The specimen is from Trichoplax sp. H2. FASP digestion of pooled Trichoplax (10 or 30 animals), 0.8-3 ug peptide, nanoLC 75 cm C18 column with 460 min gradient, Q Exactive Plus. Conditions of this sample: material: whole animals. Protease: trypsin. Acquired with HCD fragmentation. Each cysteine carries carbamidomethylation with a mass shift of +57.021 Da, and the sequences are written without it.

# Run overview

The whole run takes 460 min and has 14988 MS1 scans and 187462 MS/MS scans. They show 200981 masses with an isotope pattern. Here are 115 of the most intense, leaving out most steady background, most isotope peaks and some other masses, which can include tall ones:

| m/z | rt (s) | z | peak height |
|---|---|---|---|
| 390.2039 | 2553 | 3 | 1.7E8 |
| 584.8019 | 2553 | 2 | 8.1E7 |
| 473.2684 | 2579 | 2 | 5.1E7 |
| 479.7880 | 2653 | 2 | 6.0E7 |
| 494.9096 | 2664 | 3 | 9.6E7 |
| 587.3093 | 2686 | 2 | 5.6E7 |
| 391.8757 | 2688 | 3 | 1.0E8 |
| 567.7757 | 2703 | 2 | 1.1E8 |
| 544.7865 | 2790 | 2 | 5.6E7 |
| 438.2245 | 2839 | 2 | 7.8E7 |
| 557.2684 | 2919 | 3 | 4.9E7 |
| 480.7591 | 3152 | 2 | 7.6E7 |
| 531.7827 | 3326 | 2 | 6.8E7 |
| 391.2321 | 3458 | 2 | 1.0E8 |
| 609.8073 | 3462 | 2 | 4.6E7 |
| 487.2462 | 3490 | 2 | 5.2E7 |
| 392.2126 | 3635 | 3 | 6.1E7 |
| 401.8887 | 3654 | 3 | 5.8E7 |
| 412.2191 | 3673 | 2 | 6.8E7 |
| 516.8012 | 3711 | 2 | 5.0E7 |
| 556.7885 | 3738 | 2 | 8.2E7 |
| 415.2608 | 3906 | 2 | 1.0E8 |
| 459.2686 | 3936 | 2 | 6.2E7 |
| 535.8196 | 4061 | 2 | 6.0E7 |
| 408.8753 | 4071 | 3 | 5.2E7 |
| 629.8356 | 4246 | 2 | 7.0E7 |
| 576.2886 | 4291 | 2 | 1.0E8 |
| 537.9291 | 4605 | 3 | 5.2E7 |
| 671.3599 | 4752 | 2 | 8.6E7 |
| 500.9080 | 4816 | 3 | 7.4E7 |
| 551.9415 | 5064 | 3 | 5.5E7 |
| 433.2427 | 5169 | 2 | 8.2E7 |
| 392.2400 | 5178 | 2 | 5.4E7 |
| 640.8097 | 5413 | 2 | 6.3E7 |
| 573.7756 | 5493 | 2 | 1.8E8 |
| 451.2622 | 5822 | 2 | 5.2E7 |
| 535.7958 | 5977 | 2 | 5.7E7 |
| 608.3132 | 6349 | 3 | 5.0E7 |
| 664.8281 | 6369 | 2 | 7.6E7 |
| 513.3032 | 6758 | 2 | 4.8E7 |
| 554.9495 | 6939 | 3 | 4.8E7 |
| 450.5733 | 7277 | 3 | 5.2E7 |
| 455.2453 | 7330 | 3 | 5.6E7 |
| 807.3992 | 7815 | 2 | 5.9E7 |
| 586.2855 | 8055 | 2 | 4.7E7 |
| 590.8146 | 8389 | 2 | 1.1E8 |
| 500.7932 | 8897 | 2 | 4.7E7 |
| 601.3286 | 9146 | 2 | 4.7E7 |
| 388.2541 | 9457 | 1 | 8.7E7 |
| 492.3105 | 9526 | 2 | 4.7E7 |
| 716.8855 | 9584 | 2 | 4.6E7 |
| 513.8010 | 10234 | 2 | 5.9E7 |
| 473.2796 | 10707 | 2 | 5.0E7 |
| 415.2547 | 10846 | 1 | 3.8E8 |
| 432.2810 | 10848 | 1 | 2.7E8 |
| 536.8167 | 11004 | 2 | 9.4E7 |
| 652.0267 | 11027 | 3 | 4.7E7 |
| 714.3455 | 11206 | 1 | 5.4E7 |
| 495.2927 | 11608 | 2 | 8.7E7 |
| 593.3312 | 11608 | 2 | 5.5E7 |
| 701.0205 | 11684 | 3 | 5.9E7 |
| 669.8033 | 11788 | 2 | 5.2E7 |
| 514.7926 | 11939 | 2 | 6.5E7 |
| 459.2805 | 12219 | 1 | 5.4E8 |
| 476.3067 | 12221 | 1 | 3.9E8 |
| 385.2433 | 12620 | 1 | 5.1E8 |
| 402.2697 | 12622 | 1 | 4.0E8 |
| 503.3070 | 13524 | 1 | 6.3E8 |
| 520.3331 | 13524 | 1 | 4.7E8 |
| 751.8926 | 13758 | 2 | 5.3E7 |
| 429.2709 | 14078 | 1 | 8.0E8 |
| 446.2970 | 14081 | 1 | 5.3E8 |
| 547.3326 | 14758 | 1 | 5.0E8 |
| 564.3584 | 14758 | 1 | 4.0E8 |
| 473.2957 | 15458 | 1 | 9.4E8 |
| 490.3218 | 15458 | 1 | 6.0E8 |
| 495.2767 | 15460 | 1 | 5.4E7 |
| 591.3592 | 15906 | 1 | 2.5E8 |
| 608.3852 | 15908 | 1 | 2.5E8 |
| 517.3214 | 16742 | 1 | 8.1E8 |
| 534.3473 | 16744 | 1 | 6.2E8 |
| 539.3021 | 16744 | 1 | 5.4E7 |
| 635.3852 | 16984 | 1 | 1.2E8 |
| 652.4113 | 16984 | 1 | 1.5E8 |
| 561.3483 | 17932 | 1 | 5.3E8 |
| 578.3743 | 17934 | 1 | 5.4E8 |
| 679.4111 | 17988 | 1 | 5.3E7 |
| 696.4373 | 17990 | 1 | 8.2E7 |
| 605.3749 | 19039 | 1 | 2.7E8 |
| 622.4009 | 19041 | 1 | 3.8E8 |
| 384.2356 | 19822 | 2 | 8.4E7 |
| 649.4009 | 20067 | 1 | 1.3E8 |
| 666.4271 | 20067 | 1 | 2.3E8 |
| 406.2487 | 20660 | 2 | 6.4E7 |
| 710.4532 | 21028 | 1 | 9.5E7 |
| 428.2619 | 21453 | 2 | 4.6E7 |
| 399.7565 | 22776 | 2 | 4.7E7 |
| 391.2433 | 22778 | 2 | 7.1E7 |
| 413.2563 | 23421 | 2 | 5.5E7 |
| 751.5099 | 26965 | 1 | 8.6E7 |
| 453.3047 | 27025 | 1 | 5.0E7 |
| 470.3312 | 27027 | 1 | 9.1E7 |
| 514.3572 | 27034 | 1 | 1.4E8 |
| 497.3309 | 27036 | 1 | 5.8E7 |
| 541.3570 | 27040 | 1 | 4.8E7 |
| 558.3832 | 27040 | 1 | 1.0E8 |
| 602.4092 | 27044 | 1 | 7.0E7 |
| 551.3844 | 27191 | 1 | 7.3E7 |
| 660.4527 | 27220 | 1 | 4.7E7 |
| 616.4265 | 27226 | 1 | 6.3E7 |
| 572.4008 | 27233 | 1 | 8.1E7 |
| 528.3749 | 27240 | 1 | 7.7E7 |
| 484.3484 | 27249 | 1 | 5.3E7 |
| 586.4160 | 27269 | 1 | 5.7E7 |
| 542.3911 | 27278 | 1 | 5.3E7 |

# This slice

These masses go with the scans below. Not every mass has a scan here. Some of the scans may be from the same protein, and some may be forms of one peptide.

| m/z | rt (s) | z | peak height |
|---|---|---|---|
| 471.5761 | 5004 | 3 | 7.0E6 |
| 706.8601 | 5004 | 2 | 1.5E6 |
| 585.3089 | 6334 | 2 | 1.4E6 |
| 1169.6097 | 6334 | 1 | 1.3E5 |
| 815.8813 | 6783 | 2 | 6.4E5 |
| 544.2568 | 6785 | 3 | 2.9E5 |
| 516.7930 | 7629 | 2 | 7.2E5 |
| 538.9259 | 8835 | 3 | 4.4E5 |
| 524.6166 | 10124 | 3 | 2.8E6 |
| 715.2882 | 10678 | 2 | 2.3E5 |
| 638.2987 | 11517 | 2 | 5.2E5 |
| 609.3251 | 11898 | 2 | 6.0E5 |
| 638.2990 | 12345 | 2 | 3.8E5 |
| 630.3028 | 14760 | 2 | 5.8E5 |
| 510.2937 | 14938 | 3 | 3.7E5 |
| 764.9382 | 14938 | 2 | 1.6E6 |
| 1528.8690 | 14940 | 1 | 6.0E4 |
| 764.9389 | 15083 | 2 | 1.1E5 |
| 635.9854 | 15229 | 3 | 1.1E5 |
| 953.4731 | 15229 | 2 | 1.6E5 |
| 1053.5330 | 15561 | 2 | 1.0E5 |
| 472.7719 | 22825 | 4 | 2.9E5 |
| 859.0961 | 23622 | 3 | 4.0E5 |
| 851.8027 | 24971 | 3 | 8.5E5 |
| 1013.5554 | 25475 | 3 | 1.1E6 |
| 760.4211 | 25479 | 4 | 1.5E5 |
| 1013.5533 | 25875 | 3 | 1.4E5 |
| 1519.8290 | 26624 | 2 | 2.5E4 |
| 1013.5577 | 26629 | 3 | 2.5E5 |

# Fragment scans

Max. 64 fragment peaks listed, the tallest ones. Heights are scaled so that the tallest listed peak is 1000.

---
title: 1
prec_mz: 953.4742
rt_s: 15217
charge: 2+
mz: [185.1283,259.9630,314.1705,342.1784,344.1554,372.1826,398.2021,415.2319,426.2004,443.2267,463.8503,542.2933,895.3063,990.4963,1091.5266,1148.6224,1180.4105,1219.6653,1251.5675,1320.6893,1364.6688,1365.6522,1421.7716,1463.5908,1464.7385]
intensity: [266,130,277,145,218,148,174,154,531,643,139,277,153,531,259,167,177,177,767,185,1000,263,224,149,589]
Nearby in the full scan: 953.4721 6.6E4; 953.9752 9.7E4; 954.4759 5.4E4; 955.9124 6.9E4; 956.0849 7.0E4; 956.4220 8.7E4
Peak identities: 990.4963 [y9] | 1091.5266 [y10] | 1251.5675 [y11] | 1364.6688 [y12] | 344.1554 [b4] | 443.2267 [b5] | 542.2933 [b6] | 426.2004 [b5-17] | 415.2319 [a5] | 342.1784 [int GANV]
Assignment: TGANVVLCTGGIDDLCLK
Confidence: 90%

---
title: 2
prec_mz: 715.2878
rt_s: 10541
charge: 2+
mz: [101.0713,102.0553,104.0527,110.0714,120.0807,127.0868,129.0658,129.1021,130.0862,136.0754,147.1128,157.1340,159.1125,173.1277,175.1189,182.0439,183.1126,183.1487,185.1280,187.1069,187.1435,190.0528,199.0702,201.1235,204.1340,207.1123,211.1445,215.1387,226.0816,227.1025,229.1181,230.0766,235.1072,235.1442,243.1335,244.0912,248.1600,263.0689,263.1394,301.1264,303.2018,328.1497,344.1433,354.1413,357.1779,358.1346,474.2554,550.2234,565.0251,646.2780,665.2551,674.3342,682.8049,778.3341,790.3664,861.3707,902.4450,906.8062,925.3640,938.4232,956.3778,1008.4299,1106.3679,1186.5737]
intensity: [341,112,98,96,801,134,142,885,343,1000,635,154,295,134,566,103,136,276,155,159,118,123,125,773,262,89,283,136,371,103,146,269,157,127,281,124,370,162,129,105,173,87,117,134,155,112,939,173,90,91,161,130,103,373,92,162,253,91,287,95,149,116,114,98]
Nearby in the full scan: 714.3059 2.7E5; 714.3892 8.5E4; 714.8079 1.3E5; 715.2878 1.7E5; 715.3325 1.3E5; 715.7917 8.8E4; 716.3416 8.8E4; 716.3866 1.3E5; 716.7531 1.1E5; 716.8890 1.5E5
Peak identities: 175.1189 [y1] | 550.2234 [y4] | 665.2551 [y5] | 778.3341 [y6] | 925.3640 [y7] | 129.0658 [b2] | 358.1346 [b4] | 861.3707 [y7-64] | 226.0816 [b3-17] | 101.0713 [a2] | 102.0553 [immonium E] | 104.0527 [immonium M] | 120.0807 [immonium F]
Assignment: GANDFM(ox)LDEMDR
Confidence: 99%

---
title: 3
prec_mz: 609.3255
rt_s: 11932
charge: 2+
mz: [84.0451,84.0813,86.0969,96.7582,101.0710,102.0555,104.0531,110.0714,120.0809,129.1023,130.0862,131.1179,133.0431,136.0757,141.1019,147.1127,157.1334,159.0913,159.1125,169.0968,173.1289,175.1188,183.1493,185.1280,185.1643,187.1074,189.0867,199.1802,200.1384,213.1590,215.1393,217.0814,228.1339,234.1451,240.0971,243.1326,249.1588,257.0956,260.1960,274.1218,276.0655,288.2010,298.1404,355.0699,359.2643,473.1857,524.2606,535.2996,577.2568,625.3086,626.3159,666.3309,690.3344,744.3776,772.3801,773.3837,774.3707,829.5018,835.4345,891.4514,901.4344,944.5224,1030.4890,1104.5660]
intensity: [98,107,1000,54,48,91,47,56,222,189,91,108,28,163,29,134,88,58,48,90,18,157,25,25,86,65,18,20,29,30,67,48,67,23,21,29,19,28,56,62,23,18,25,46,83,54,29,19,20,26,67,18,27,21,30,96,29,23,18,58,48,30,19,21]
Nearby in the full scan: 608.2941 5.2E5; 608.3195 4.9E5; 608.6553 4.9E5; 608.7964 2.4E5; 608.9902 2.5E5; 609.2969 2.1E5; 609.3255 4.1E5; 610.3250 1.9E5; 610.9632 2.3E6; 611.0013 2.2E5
Peak identities: 147.1127 [y1] | 260.1960 [y2] | 359.2643 [y3] | 829.5018 [y7] | 944.5224 [y8] | 1104.5660 [y9] | 274.1218 [b2] | 129.1023 [y1-18] | 130.0862 [y1-17] | 473.1857 [int DDEL] | 84.0451 [immonium E-18] | 84.0813 [immonium K-17] | 86.0969 [immonium L/I] | 102.0555 [immonium E] | 133.0431 [immonium C(cam)]
Assignment: ICDDELIVIK
Confidence: 99%

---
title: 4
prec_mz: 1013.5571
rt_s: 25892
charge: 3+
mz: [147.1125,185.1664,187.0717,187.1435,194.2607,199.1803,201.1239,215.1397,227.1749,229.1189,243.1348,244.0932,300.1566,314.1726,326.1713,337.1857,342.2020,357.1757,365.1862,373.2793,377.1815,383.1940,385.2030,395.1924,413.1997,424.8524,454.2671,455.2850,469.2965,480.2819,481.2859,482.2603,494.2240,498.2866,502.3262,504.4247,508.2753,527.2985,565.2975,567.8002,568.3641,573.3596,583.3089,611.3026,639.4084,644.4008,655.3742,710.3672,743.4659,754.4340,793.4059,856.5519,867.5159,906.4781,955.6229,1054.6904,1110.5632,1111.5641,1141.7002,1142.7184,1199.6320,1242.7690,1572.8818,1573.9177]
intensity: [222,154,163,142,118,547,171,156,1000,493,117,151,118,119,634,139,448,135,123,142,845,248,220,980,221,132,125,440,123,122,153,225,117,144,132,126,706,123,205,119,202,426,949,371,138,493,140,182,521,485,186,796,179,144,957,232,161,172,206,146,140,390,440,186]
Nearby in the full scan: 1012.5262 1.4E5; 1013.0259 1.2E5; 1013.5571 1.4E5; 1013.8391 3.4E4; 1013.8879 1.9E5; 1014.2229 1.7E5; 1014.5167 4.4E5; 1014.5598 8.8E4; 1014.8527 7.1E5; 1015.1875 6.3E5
Peak identities: 147.1125 [y1] | 373.2793 [y3] | 187.1435 [y3(2+)] | 502.3262 [y4] | 573.3596 [y5] | 644.4008 [y6] | 743.4659 [y7] | 856.5519 [y8] | 955.6229 [y9] | 1054.6904 [y10] | 1141.7002 [y11] | 1242.7690 [y12] | 1572.8818 [y16] | 227.1749 [b2] | 455.2850 [b4] | 568.3641 [b5] | 639.4084 [b6] | 754.4340 [b7] | 867.5159 [b8] | 199.1803 [a2] | 187.0717 [int AD] | 201.1239 [int VE-28] | 215.1397 [int EL-28] | 229.1189 [int VE] | 243.1348 [int EL] | 244.0932 [int QD] | 300.1566 [int LAD] | 314.1726 [int ELA] | 342.2020 [int LVE] | 357.1757 [int DLQ]
Assignment: ILVELADLQDQEVGDGTTSVVIVAAELLK
Confidence: 99%

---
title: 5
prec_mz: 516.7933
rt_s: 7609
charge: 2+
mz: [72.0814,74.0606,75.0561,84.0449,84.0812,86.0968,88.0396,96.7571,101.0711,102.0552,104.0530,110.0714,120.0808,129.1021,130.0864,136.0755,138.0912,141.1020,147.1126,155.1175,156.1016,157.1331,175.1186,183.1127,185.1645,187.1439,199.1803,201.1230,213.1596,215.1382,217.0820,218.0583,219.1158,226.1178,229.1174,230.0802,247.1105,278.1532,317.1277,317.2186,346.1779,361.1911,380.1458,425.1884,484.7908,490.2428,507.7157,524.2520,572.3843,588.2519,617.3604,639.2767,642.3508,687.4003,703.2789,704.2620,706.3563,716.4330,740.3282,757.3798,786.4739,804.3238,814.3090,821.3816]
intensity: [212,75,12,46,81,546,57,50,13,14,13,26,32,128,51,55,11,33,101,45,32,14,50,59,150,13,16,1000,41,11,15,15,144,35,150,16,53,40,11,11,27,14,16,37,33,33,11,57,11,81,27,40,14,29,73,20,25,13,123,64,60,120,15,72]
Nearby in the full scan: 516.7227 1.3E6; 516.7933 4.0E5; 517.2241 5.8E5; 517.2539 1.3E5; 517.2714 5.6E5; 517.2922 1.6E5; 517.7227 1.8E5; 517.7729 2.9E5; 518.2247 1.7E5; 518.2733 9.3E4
Peak identities: 147.1126 [y1] | 317.2186 [y3] | 572.3843 [y6] | 687.4003 [y7] | 786.4739 [y8] | 247.1105 [b2] | 346.1779 [b3] | 129.1021 [y1-18] | 130.0864 [y1-17] | 183.1127 [b2-64] | 219.1158 [a2] | 484.7908 [prec-64(2+)] | 72.0814 [immonium V] | 84.0812 [immonium K-17] | 86.0968 [immonium L/I] | 88.0396 [immonium D] | 104.0530 [immonium M]
Assignment: M(ox)VVDAALAVK
Confidence: 98%
Probable co-eluting peptide: DLTDYM(ox)MK (2+, m/z 516.72): 229.1174 [b2] | 278.1532 [y2] | 425.1884 [y3] | 588.2519 [y4] | 703.2789 [y5] | 804.3238 [y6]

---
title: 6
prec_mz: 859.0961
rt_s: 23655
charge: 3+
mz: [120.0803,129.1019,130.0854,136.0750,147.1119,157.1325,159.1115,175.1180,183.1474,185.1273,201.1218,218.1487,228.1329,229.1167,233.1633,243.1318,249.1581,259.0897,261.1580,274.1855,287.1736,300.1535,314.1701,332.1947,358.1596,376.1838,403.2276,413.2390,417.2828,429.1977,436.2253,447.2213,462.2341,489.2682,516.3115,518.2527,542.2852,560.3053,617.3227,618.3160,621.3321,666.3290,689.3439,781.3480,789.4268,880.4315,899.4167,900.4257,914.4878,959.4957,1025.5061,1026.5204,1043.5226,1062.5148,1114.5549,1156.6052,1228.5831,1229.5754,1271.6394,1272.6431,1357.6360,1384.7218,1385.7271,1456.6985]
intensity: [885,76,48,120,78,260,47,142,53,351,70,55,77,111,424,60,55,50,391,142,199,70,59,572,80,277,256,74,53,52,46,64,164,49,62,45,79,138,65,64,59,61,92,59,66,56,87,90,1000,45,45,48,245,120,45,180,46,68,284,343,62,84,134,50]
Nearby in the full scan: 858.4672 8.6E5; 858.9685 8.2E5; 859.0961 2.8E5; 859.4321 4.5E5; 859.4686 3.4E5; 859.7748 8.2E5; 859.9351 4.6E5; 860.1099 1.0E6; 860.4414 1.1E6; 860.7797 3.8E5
Peak identities: 147.1119 [y1] | 218.1487 [y2] | 403.2276 [y4] | 516.3115 [y5] | 789.4268 [y7] | 1062.5148 [y10] | 1043.5226 [b9] | 129.1019 [y1-18] | 130.0854 [y1-17] | 201.1218 [y2-17] | 1025.5061 [b9-18] | 249.1581 [a2] | 136.0750 [immonium Y]
Assignment: YINEHLSVSVEELGSECLINAAK
Confidence: 90%
Probable co-eluting peptide: ALFIDLEPTVVDEVR (2+, m/z 858.47): 175.1180 [y1] | 185.1273 [b2] | 274.1855 [y2] | 332.1947 [b3] | 518.2527 [y4] | 560.3053 [b5] | 617.3227 [y5] | 914.4878 [y8] | 1271.6394 [y11] | 1384.7218 [y12]

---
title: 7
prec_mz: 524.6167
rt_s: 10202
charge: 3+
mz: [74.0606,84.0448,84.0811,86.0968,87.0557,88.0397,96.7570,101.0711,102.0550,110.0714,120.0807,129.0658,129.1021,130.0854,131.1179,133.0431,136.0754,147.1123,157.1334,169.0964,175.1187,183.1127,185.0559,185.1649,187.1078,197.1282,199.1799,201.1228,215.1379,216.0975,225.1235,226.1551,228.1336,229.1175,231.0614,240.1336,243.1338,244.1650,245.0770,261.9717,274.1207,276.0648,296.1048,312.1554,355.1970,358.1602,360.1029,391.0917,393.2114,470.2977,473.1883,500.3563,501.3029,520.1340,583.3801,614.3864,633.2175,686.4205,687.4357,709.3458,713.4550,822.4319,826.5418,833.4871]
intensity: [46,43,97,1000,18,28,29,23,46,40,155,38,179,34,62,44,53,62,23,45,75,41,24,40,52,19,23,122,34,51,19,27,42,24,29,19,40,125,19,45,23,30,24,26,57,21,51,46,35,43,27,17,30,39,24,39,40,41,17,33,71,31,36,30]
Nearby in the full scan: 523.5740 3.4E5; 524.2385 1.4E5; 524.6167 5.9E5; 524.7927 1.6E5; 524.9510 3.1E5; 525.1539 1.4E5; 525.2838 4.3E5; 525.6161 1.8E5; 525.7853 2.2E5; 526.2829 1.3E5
Compared with scan 3, the neutral mass is about 354.19 Da heavier. Shared peaks include scan 3's b2 and y1. Shifted by that mass: scan 3's y2 to 614.3864 (y5 here), y3 to 713.4550 (y6 here).
Peak identities: 147.1123 [y1] | 74.0606 [y1(2+)] | 244.1650 [y2] | 187.1078 [y3(2+)] | 501.3029 [y4] | 614.3864 [y5] | 713.4550 [y6] | 826.5418 [y7] | 274.1207 [b2] | 633.2175 [b5] | 129.1021 [y1-18] | 130.0854 [y1-17] | 226.1551 [y2-18] | 355.1970 [y3-18] | 215.1379 [int EL-28] | 225.1235 [int EL-18] | 231.0614 [int DD] | 243.1338 [int EL] | 245.0770 [int DE] | 276.0648 [int CD] | 358.1602 [int DEL] | 360.1029 [int DDE] | 391.0917 [int CDD] | 470.2977 [int VIKE] | 473.1883 [int DDEL] | 520.1340 [int CDDE] | 84.0448 [immonium E-18] | 84.0811 [immonium K-17] | 86.0968 [immonium L/I] | 88.0397 [immonium D] | 102.0550 [immonium E] | 133.0431 [immonium C(cam)]
Assignment: ICDDELIVIKEPK
Confidence: 99%

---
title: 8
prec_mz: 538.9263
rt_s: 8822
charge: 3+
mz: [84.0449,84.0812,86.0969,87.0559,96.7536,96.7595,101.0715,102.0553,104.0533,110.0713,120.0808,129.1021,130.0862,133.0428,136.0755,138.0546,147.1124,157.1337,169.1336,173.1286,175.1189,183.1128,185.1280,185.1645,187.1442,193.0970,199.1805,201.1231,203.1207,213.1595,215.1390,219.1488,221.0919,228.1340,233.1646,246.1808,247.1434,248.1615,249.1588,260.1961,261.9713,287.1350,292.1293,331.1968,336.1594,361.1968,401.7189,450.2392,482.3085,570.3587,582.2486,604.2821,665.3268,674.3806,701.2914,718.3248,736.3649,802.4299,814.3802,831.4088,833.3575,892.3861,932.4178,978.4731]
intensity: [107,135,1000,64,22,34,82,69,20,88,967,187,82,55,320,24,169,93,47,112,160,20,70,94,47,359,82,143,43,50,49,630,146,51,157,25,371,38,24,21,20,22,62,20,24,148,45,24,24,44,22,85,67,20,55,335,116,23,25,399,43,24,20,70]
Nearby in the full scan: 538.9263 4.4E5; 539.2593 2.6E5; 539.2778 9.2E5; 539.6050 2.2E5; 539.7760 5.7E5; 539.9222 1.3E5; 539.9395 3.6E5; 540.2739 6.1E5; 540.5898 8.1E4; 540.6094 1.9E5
Peak identities: 147.1124 [y1] | 248.1615 [y2] | 450.2392 [y4] | 665.3268 [y6] | 736.3649 [y7] | 221.0919 [b2] | 292.1293 [b3] | 129.1021 [y1-18] | 130.0862 [y1-17] | 932.4178 [b9-18] | 193.0970 [a2] | 287.1350 [int ASQ] | 84.0449 [immonium Q-17] | 84.0812 [immonium K-17] | 86.0969 [immonium L/I] | 87.0559 [immonium N] | 101.0715 [immonium Q] | 104.0533 [immonium M] | 133.0428 [immonium C(cam)] | 136.0755 [immonium Y]
Assignment: GYALNCTVASQAMTK
Confidence: 99%

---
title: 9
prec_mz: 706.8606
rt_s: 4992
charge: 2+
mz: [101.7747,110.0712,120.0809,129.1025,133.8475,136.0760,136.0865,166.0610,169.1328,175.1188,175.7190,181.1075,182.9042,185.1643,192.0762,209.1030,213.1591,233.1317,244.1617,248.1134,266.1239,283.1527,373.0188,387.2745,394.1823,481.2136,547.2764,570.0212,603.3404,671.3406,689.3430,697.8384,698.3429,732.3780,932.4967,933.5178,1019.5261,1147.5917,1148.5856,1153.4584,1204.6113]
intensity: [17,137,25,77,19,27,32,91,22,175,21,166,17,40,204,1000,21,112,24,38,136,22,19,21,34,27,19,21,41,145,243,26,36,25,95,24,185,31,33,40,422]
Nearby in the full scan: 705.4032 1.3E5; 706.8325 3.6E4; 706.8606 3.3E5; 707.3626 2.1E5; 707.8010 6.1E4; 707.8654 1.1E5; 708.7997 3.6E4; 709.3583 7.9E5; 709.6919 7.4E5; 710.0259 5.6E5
Peak identities: 175.1188 [y1] | 387.2745 [y3] | 603.3404 [y5] | 732.3780 [y6] | 932.4967 [y8] | 1019.5261 [y9] | 1147.5917 [y10] | 1204.6113 [y11] | 671.3406 [y12(2+)] | 209.1030 [b2] | 266.1239 [b3] | 394.1823 [b4] | 481.2136 [b5] | 248.1134 [b3-18] | 181.1075 [a2] | 698.3429 [prec-17(2+)] | 185.1643 [int LV-28] | 213.1591 [int LV] | 110.0712 [immonium H] | 1148.5856 [y10 iso1]
Assignment: AHGQSSLESELVR
Confidence: 99%

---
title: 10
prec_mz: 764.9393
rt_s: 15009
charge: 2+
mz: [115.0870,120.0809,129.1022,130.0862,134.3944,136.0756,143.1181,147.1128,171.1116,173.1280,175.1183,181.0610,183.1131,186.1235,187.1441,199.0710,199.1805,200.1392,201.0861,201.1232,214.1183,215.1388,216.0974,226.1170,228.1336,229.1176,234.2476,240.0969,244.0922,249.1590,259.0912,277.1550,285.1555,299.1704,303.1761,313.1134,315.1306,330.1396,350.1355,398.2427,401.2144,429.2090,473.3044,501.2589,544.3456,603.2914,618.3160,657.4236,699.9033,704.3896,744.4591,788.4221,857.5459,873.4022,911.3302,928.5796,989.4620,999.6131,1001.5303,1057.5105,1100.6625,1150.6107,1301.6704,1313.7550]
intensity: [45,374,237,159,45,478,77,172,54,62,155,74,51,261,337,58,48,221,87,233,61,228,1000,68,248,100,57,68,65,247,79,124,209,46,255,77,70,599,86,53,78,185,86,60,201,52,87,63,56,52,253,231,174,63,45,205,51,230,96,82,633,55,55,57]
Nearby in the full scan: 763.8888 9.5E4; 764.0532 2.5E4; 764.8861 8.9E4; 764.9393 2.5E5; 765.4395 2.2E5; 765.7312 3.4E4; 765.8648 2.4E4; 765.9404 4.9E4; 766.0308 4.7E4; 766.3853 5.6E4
Peak identities: 147.1128 [y1] | 473.3044 [y4] | 544.3456 [y5] | 657.4236 [y6] | 744.4591 [y7] | 857.5459 [y8] | 928.5796 [y9] | 999.6131 [y10] | 1100.6625 [y11] | 1313.7550 [y13] | 216.0974 [b2] | 330.1396 [b3] | 429.2090 [b4] | 129.1022 [y1-18] | 130.0862 [y1-17] | 199.0710 [b2-17] | 313.1134 [b3-17] | 401.2144 [a4] | 173.1280 [int VT-28] | 183.1131 [int VT-18] | 186.1235 [int NV-28] | 200.1392 [int NI-28] | 201.1232 [int VT] | 214.1183 [int NV] | 228.1336 [int NI] | 299.1704 [int IAN]
Assignment: SQNVTAALSIANIVK
Confidence: 99%

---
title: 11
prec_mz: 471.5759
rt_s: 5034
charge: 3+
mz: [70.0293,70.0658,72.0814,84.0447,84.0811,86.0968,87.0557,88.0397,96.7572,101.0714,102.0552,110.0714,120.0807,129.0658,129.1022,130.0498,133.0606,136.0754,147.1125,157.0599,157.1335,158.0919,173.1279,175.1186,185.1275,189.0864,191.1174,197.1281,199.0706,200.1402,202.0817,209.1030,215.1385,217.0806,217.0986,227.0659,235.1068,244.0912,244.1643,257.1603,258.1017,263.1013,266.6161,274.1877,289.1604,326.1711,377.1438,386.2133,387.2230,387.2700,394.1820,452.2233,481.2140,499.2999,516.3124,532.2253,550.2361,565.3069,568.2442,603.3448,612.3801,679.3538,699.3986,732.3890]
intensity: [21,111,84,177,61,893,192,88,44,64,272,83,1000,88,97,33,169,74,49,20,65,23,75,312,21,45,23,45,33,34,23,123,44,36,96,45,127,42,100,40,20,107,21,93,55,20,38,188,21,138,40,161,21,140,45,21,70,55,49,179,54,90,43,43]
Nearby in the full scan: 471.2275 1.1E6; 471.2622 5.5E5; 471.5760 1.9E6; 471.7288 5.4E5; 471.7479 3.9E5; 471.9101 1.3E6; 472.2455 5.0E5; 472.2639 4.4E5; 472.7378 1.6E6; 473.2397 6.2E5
The same neutral mass as scan 9, in a different charge state. Recurring here: that scan's b2, b4, b5, y1, y3, y5 and y6.
Peak identities: 175.1186 [y1] | 274.1877 [y2] | 387.2700 [y3] | 516.3124 [y4] | 603.3448 [y5] | 732.3890 [y6] | 209.1030 [b2] | 394.1820 [b4] | 481.2140 [b5] | 568.2442 [b6] | 158.0919 [y1-17] | 257.1603 [y2-17] | 550.2361 [b6-18] | 72.0814 [immonium V] | 84.0447 [immonium E-18] | 86.0968 [immonium L/I] | 101.0714 [immonium Q] | 102.0552 [immonium E] | 110.0714 [immonium H]
Assignment: AHGQSSLESELVR
Confidence: 99%
Probable co-eluting peptide: FDNLYNR (2+, m/z 471.23): 263.1013 [b2] | 289.1604 [y2] | 377.1438 [b3] | 452.2233 [y3] | 565.3069 [y4] | 679.3538 [y5]

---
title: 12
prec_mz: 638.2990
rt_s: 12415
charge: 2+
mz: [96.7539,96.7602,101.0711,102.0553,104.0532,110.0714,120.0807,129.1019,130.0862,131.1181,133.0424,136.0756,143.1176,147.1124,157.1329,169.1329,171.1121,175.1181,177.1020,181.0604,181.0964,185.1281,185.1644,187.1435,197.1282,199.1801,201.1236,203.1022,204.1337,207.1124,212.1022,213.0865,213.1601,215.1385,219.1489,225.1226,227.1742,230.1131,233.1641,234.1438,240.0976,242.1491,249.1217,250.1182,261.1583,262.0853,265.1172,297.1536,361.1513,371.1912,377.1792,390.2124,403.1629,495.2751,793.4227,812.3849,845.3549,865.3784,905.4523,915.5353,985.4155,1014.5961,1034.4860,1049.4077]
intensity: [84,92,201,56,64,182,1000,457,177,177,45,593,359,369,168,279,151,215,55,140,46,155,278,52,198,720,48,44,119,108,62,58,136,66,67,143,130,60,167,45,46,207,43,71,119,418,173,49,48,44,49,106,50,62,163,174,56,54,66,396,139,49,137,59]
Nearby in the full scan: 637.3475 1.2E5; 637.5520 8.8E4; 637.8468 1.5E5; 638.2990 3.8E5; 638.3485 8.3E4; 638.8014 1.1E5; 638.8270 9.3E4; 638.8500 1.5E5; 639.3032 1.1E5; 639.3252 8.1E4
Peak identities: 147.1124 [y1] | 234.1438 [y2] | 845.3549 [y7] | 1049.4077 [y9] | 227.1742 [b2] | 129.1019 [y1-18] | 130.0862 [y1-17] | 985.4155 [y9-64] | 199.1801 [a2] | 104.0532 [immonium M] | 120.0807 [immonium F]
Assignment: LIGM(ox)DSDFFSK
Confidence: 90%

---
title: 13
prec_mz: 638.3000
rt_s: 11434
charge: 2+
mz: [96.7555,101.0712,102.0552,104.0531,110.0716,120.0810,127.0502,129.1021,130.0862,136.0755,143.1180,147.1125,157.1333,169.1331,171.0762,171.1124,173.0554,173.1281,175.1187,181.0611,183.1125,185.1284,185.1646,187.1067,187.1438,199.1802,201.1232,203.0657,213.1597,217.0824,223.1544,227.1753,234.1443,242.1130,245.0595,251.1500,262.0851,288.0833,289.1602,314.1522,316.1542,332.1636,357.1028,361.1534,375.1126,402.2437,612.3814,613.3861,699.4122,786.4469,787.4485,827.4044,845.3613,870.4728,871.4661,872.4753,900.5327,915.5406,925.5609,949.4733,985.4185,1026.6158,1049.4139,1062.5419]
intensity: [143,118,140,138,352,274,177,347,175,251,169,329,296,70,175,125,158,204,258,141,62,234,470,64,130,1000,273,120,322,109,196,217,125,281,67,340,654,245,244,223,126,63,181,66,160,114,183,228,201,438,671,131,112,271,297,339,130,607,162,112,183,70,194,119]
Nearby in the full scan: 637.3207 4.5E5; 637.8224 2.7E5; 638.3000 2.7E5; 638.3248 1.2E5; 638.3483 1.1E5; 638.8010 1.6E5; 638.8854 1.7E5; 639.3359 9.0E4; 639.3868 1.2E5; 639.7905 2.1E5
The same precursor as scan 12, but 16 min earlier. The peaks in common include that scan's b2, y1, y2, y7 and y9.
Peak identities: 147.1125 [y1] | 234.1443 [y2] | 845.3613 [y7] | 1049.4139 [y9] | 227.1753 [b2] | 129.1021 [y1-18] | 130.0862 [y1-17] | 985.4185 [y9-64] | 199.1802 [a2] | 104.0531 [immonium M] | 120.0810 [immonium F]
Assignment: LIGM(ox)DSDFFSK
Confidence: 90%

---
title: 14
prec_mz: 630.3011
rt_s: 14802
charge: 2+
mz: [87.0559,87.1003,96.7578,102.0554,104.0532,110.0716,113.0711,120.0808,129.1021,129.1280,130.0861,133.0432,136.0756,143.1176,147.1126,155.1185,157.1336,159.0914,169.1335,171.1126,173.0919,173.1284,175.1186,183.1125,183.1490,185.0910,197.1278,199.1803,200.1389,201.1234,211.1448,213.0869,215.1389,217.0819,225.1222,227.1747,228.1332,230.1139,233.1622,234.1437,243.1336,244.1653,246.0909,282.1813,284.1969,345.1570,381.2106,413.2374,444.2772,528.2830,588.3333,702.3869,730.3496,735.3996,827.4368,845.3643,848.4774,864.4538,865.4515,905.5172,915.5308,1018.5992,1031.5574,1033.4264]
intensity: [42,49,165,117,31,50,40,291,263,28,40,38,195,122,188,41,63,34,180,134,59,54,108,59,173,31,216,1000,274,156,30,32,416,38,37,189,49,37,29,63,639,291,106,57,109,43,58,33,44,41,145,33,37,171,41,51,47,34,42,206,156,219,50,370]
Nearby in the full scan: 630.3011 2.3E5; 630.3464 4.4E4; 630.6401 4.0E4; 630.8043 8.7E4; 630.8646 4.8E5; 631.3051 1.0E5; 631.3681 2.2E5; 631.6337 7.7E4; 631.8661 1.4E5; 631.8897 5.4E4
Compared with scan 12, this peptide measures about 16.00 Da lighter. The peaks in common include scan 12's b2, y1, y2 and y7. Moved by the same mass: that scan's y9 to 1033.4264.
Peak identities: 147.1126 [y1] | 234.1437 [y2] | 381.2106 [y3] | 528.2830 [y4] | 845.3643 [y7] | 1033.4264 [y9] | 227.1747 [b2] | 284.1969 [b3] | 129.1021 [y1-18] | 130.0861 [y1-17] | 199.1803 [a2] | 104.0532 [immonium M] | 120.0808 [immonium F]
Assignment: LIGMDSDFFSK
Confidence: 99%
Probable co-eluting peptide: IEIGLFGSTVPK (2+, m/z 630.86): 243.1336 [b2] | 244.1653 [y2] | 413.2374 [b4] | 444.2772 [y4] | 588.3333 [y6] | 735.3996 [y7]

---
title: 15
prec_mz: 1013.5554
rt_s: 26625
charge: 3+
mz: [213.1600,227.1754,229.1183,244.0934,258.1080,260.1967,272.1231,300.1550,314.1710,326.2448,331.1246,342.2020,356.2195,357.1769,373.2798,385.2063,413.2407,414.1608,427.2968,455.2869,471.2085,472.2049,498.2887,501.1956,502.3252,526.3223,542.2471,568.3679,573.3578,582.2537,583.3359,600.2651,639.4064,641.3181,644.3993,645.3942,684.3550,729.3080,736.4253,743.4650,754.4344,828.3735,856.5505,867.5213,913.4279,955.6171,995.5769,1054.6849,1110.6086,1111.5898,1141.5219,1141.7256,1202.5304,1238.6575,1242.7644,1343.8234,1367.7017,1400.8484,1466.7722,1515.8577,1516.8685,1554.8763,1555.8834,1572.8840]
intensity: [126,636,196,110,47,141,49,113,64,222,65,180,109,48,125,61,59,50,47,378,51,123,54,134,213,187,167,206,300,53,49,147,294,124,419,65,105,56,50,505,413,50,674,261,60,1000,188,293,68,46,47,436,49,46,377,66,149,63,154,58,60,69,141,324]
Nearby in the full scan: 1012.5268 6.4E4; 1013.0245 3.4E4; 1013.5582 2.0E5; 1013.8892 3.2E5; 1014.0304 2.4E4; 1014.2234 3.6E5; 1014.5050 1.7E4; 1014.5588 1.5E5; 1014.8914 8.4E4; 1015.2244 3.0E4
The same precursor as scan 4, but 12 min later. The peaks in common include that scan's y6, y7, y8, y9, y10, y11, y12 and y16.
Peak identities: 260.1967 [y2] | 373.2798 [y3] | 502.3252 [y4] | 573.3578 [y5] | 644.3993 [y6] | 743.4650 [y7] | 856.5505 [y8] | 955.6171 [y9] | 1054.6849 [y10] | 1141.7256 [y11] | 1242.7644 [y12] | 1343.8234 [y13] | 1400.8484 [y14] | 1515.8577 [y15] | 1572.8840 [y16] | 227.1754 [b2] | 326.2448 [b3] | 455.2869 [b4] | 568.3679 [b5] | 639.4064 [b6] | 754.4344 [b7] | 867.5213 [b8] | 995.5769 [b9] | 1110.6086 [b10] | 1238.6575 [b11] | 1367.7017 [b12] | 1466.7722 [b13] | 1554.8763 [y16-18] | 736.4253 [b7-18] | 213.1600 [int LV] | 229.1183 [int VE] | 244.0934 [int QD] | 258.1080 [int QE] | 272.1231 [int VGD] | 300.1550 [int LAD] | 314.1710 [int ELA] | 331.1246 [int GDGT] | 342.2020 [int LVE] | 356.2195 [int ELL] | 357.1769 [int DLQ] | 385.2063 [int AAEL] | 413.2407 [int VELA] | 472.2049 [int DLQD] | 501.1956 [int QDQE] | 1516.8685 [y15 iso1]
Assignment: ILVELADLQDQEVGDGTTSVVIVAAELLK
Confidence: 99%

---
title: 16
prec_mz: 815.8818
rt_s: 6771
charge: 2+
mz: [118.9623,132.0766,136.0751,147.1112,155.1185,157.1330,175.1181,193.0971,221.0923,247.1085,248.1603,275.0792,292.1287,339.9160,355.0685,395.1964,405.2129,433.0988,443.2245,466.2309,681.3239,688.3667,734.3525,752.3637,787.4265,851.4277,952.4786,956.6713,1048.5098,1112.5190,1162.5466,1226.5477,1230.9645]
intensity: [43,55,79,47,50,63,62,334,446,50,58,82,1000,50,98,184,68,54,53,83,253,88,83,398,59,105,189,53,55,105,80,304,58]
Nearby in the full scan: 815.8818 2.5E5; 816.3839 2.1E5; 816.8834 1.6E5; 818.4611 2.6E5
Relative to scan 8, this peptide measures about 15.99 Da heavier. The peaks in common include scan 8's b2, b3, y1 and y2. Moved by the same mass: that scan's y4 to 466.2309, y6 to 681.3239, y7 to 752.3637.
Peak identities: 147.1112 [y1] | 248.1603 [y2] | 395.1964 [y3] | 466.2309 [y4] | 681.3239 [y6] | 752.3637 [y7] | 851.4277 [y8] | 952.4786 [y9] | 1112.5190 [y10] | 1226.5477 [y11] | 221.0923 [b2] | 292.1287 [b3] | 405.2129 [b4] | 688.3667 [y7-64] | 734.3525 [y7-18] | 787.4265 [y8-64] | 1048.5098 [y10-64] | 1162.5466 [y11-64] | 193.0971 [a2] | 275.0792 [int NC] | 136.0751 [immonium Y]
Assignment: GYALNCTVASQAM(ox)TK
Confidence: 99%

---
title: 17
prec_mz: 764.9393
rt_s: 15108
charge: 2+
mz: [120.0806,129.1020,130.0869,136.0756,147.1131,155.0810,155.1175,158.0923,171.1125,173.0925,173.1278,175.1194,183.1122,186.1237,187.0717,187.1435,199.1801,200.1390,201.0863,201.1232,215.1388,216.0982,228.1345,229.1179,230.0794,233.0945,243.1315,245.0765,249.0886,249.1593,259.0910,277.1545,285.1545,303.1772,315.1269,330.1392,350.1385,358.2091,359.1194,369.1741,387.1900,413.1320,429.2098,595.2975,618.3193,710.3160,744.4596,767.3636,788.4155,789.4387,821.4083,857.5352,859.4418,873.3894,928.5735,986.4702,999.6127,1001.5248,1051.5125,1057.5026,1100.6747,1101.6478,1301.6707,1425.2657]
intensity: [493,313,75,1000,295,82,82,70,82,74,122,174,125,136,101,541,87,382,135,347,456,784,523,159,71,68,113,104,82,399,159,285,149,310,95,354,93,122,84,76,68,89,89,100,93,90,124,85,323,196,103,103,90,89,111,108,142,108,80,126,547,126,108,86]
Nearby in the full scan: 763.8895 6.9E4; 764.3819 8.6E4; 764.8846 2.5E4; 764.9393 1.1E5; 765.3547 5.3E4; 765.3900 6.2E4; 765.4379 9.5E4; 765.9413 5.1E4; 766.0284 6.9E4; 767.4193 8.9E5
Same precursor as scan 10, but 2 min later. The peaks in common include that scan's b3, b4, y1, y7, y8, y9, y10 and y11.
Peak identities: 147.1131 [y1] | 744.4596 [y7] | 857.5352 [y8] | 928.5735 [y9] | 999.6127 [y10] | 1100.6747 [y11] | 216.0982 [b2] | 330.1392 [b3] | 429.2098 [b4] | 129.1020 [y1-18] | 130.0869 [y1-17]
Assignment: SQNVTAALSIANIVK
Confidence: 99%

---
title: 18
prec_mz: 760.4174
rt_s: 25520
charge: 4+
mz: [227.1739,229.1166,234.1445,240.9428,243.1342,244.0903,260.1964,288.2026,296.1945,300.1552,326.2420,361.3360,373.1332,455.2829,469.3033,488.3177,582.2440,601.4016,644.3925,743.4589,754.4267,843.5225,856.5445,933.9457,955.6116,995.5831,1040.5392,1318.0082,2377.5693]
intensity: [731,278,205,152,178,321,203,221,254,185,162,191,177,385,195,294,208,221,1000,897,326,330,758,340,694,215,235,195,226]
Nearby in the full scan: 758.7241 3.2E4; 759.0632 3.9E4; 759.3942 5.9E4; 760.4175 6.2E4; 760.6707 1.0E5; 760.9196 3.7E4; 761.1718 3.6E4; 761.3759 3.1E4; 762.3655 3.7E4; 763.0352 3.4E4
Same neutral mass as scan 15, in a different charge state, but 18 min earlier. Recurring here: that scan's b3, b4, b7, y2, y6, y7, y8 and y9.
Peak identities: 260.1964 [y2] | 644.3925 [y6] | 743.4589 [y7] | 856.5445 [y8] | 955.6116 [y9] | 227.1739 [b2] | 326.2420 [b3] | 455.2829 [b4] | 754.4267 [b7] | 469.3033 [y9-18(2+)] | 229.1166 [int VE] | 243.1342 [int EL] | 244.0903 [int QD] | 300.1552 [int LAD] | 373.1332 [int DQE]
Assignment: ILVELADLQDQEVGDGTTSVVIVAAELLK
Confidence: 90%

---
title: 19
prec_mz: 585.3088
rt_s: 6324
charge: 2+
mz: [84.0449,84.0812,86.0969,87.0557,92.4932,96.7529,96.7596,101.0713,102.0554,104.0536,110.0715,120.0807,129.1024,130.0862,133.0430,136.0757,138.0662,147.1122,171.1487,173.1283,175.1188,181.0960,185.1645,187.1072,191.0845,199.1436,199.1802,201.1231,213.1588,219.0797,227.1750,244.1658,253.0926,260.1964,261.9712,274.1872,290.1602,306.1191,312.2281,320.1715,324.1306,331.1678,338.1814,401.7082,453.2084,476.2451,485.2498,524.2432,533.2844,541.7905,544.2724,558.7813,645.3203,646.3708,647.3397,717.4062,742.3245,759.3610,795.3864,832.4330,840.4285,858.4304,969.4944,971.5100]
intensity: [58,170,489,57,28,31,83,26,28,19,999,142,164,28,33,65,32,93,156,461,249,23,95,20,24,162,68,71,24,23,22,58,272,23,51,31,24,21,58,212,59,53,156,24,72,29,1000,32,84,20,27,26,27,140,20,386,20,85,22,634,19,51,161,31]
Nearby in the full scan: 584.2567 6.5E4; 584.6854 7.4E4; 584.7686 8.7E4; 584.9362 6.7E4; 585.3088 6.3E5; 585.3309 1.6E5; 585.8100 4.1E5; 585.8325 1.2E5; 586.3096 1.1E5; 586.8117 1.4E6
Peak identities: 175.1188 [y1] | 274.1872 [y2] | 533.2844 [y4] | 646.3708 [y5] | 717.4062 [y6] | 832.4330 [y7] | 969.4944 [y8] | 485.2498 [y8(2+)] | 541.7905 [y9(2+)] | 201.1231 [b2] | 338.1814 [b3] | 453.2084 [b4] | 524.2432 [b5] | 476.2451 [y8-18(2+)] | 320.1715 [b3-18] | 173.1283 [a2] | 171.1487 [int VV-28] | 199.1436 [int VV] | 253.0926 [int HD] | 324.1306 [int HDA] | 86.0969 [immonium L/I] | 110.0715 [immonium H] | 133.0430 [immonium C(cam)]
Assignment: SIHDALCVVR
Confidence: 99%

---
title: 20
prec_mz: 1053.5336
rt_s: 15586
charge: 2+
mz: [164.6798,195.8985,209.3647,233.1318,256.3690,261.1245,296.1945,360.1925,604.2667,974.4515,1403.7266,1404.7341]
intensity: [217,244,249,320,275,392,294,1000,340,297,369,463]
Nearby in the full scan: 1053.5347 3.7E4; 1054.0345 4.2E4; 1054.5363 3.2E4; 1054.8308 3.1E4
Peak identities: 1403.7266 [y14] | 261.1245 [b2] | 360.1925 [b3] | 974.4515 [b9] | 296.1945 [b3-64] | 233.1318 [a2] | 1404.7341 [y14 iso1]
Assignment: M(ox)LVDEVGDVTITNDGATVLK
Confidence: 90%

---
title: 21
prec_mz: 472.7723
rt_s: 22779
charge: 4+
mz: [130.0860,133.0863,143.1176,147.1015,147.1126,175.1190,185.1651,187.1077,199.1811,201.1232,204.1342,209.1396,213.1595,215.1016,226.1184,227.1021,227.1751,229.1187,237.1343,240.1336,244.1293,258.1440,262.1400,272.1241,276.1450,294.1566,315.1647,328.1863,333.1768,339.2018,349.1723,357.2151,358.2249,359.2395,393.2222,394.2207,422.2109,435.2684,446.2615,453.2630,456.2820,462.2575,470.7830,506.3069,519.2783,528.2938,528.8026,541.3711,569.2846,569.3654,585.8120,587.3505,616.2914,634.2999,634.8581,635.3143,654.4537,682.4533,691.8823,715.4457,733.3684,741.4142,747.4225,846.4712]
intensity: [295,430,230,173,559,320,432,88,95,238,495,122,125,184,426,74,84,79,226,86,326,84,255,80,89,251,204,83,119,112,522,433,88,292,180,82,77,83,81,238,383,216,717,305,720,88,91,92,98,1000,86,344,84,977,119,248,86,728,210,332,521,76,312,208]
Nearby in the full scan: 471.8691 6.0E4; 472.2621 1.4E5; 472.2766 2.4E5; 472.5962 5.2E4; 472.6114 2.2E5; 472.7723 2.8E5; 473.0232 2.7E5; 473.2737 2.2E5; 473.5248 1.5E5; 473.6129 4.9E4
Peak identities: 175.1190 [y1] | 359.2395 [y3] | 587.3505 [y5] | 715.4457 [y6] | 358.2249 [y6(2+)] | 470.7830 [y8(2+)] | 528.2938 [y9(2+)] | 585.8120 [y10(2+)] | 691.8823 [y12(2+)] | 741.4142 [y13(2+)] | 506.3069 [b5] | 143.1176 [a2]
Assignment: LGVHVIVDDPQKLDAIR
Confidence: 99%

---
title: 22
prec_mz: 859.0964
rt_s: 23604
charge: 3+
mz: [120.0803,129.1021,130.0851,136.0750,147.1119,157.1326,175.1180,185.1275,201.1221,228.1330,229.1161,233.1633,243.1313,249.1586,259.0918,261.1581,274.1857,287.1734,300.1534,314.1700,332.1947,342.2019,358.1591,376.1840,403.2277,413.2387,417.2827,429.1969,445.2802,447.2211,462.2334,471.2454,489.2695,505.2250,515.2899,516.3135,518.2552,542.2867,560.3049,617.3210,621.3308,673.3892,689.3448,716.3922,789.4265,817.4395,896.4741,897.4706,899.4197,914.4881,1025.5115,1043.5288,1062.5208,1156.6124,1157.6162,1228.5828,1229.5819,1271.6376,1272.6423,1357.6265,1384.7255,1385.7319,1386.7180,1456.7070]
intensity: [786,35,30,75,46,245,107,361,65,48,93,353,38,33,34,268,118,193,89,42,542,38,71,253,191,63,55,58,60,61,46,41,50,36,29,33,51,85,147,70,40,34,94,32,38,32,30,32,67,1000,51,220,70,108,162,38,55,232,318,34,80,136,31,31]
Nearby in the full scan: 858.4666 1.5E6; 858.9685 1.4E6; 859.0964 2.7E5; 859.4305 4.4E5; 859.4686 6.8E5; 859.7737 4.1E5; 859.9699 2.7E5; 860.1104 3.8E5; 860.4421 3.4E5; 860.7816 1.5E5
The same precursor as scan 6. The peaks in common include that scan's b9, y1, y4, y5, y7 and y10.
Peak identities: 147.1119 [y1] | 403.2277 [y4] | 516.3135 [y5] | 789.4265 [y7] | 1062.5208 [y10] | 1043.5288 [b9] | 1271.6376 [b11] | 129.1021 [y1-18] | 130.0851 [y1-17] | 201.1221 [y2-17] | 1025.5115 [b9-18] | 249.1586 [a2] | 136.0750 [immonium Y] | 1272.6423 [b11 iso1]
Assignment: YINEHLSVSVEELGSECLINAAK
Confidence: 90%
Probable co-eluting peptide: ALFIDLEPTVVDEVR (2+, m/z 858.47): 175.1180 [y1] | 185.1275 [b2] | 274.1857 [y2] | 332.1947 [b3] | 445.2802 [b4] | 518.2552 [y4] | 560.3049 [b5] | 617.3210 [y5] | 673.3892 [b6] | 716.3922 [y6] | 817.4395 [y7] | 914.4881 [y8] | 1156.6124 [y10] | 1384.7255 [y12]

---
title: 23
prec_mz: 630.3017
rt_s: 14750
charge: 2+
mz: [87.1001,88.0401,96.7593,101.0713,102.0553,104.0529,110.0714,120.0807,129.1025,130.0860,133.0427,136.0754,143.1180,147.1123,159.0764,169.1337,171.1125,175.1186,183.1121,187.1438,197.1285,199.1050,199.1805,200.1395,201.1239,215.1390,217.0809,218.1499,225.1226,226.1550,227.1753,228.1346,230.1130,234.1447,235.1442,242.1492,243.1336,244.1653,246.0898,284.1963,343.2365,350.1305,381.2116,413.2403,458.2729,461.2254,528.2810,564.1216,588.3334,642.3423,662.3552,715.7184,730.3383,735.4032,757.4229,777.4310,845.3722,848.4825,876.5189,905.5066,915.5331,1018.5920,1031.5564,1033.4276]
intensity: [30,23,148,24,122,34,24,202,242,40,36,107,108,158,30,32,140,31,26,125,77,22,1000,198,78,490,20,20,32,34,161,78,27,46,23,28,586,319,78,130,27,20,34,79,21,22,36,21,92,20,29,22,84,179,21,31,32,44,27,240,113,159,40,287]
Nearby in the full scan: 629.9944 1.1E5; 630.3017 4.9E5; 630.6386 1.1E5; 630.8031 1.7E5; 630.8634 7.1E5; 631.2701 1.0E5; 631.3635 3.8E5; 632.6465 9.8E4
Same precursor as scan 14. The peaks in common include scan 14's b2, b3, y1, y2, y3, y4, y7 and y9.
Peak identities: 147.1123 [y1] | 234.1447 [y2] | 381.2116 [y3] | 528.2810 [y4] | 730.3383 [y6] | 845.3722 [y7] | 1033.4276 [y9] | 227.1753 [b2] | 284.1963 [b3] | 129.1025 [y1-18] | 130.0860 [y1-17] | 199.1805 [a2] | 88.0401 [immonium D] | 104.0529 [immonium M] | 120.0807 [immonium F]
Assignment: LIGMDSDFFSK
Confidence: 99%
Probable co-eluting peptide: IEIGLFGSTVPK (2+, m/z 630.86): 243.1336 [b2] | 244.1653 [y2] | 413.2403 [b4] | 588.3334 [y6] | 735.4032 [y7] | 848.4825 [y8] | 905.5066 [y9] | 1018.5920 [y10]

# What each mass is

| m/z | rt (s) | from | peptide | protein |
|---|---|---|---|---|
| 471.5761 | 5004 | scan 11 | AHGQSSLESELVR | T-complex protein 1 subunit alpha (B3S2A0) |
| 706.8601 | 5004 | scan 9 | AHGQSSLESELVR | T-complex protein 1 subunit alpha (B3S2A0) |
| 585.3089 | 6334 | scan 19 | SIHDALCVVR | T-complex protein 1 subunit alpha (B3S2A0) |
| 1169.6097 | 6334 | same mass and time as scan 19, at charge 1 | SIHDALCVVR | T-complex protein 1 subunit alpha (B3S2A0) |
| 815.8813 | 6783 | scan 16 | GYALNCTVASQAM(ox)TK | T-complex protein 1 subunit alpha (B3S2A0) |
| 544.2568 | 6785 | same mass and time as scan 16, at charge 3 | GYALNCTVASQAM(ox)TK | T-complex protein 1 subunit alpha (B3S2A0) |
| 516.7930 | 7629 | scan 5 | M(ox)VVDAALAVK | T-complex protein 1 subunit alpha (B3S2A0) |
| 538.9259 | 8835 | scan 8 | GYALNCTVASQAMTK | T-complex protein 1 subunit alpha (B3S2A0) |
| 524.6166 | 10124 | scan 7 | ICDDELIVIKEPK | T-complex protein 1 subunit alpha (B3S2A0) |
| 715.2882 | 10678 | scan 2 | GANDFM(ox)LDEMDR | T-complex protein 1 subunit alpha (B3S2A0) |
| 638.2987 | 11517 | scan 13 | LIGM(ox)DSDFFSK | T-complex protein 1 subunit alpha (B3S2A0) |
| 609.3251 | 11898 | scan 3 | ICDDELIVIK | T-complex protein 1 subunit alpha (B3S2A0) |
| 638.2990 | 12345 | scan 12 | LIGM(ox)DSDFFSK | T-complex protein 1 subunit alpha (B3S2A0) |
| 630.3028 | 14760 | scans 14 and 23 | LIGMDSDFFSK | T-complex protein 1 subunit alpha (B3S2A0) |
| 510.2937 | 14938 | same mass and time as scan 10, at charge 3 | SQNVTAALSIANIVK | T-complex protein 1 subunit alpha (B3S2A0) |
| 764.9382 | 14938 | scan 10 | SQNVTAALSIANIVK | T-complex protein 1 subunit alpha (B3S2A0) |
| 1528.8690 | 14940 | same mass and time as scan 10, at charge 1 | SQNVTAALSIANIVK | T-complex protein 1 subunit alpha (B3S2A0) |
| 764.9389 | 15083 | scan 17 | SQNVTAALSIANIVK | T-complex protein 1 subunit alpha (B3S2A0) |
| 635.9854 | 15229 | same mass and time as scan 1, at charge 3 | TGANVVLCTGGIDDLCLK | T-complex protein 1 subunit alpha (B3S2A0) |
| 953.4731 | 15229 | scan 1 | TGANVVLCTGGIDDLCLK | T-complex protein 1 subunit alpha (B3S2A0) |
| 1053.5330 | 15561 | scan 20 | M(ox)LVDEVGDVTITNDGATVLK | T-complex protein 1 subunit alpha (B3S2A0) |
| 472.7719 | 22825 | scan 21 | LGVHVIVDDPQKLDAIR | T-complex protein 1 subunit alpha (B3S2A0) |
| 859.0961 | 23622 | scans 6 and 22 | YINEHLSVSVEELGSECLINAAK | T-complex protein 1 subunit alpha (B3S2A0) |
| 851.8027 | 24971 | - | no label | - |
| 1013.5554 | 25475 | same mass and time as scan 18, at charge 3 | ILVELADLQDQEVGDGTTSVVIVAAELLK | T-complex protein 1 subunit alpha (B3S2A0) |
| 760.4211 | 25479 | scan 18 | ILVELADLQDQEVGDGTTSVVIVAAELLK | T-complex protein 1 subunit alpha (B3S2A0) |
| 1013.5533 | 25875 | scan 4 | ILVELADLQDQEVGDGTTSVVIVAAELLK | T-complex protein 1 subunit alpha (B3S2A0) |
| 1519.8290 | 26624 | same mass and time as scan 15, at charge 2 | ILVELADLQDQEVGDGTTSVVIVAAELLK | T-complex protein 1 subunit alpha (B3S2A0) |
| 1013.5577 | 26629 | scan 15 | ILVELADLQDQEVGDGTTSVVIVAAELLK | T-complex protein 1 subunit alpha (B3S2A0) |

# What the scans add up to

- Scans 1, 2, 3, 4, 5, 6, 7, 8, 9, 10, 11, 12, 13, 14, 15, 16, 17, 18, 19, 20, 21, 22 and 23: 14 peptides of T-complex protein 1 subunit alpha (TRIADDRAFT_63350, B3S2A0, Trichoplax adhaerens). These scans cover residues 22-36, 47-66, 77-105, 134-156, 163-183, 203-230, 251-267, 284-301, 359-371 and 382-403 of its 557 residues.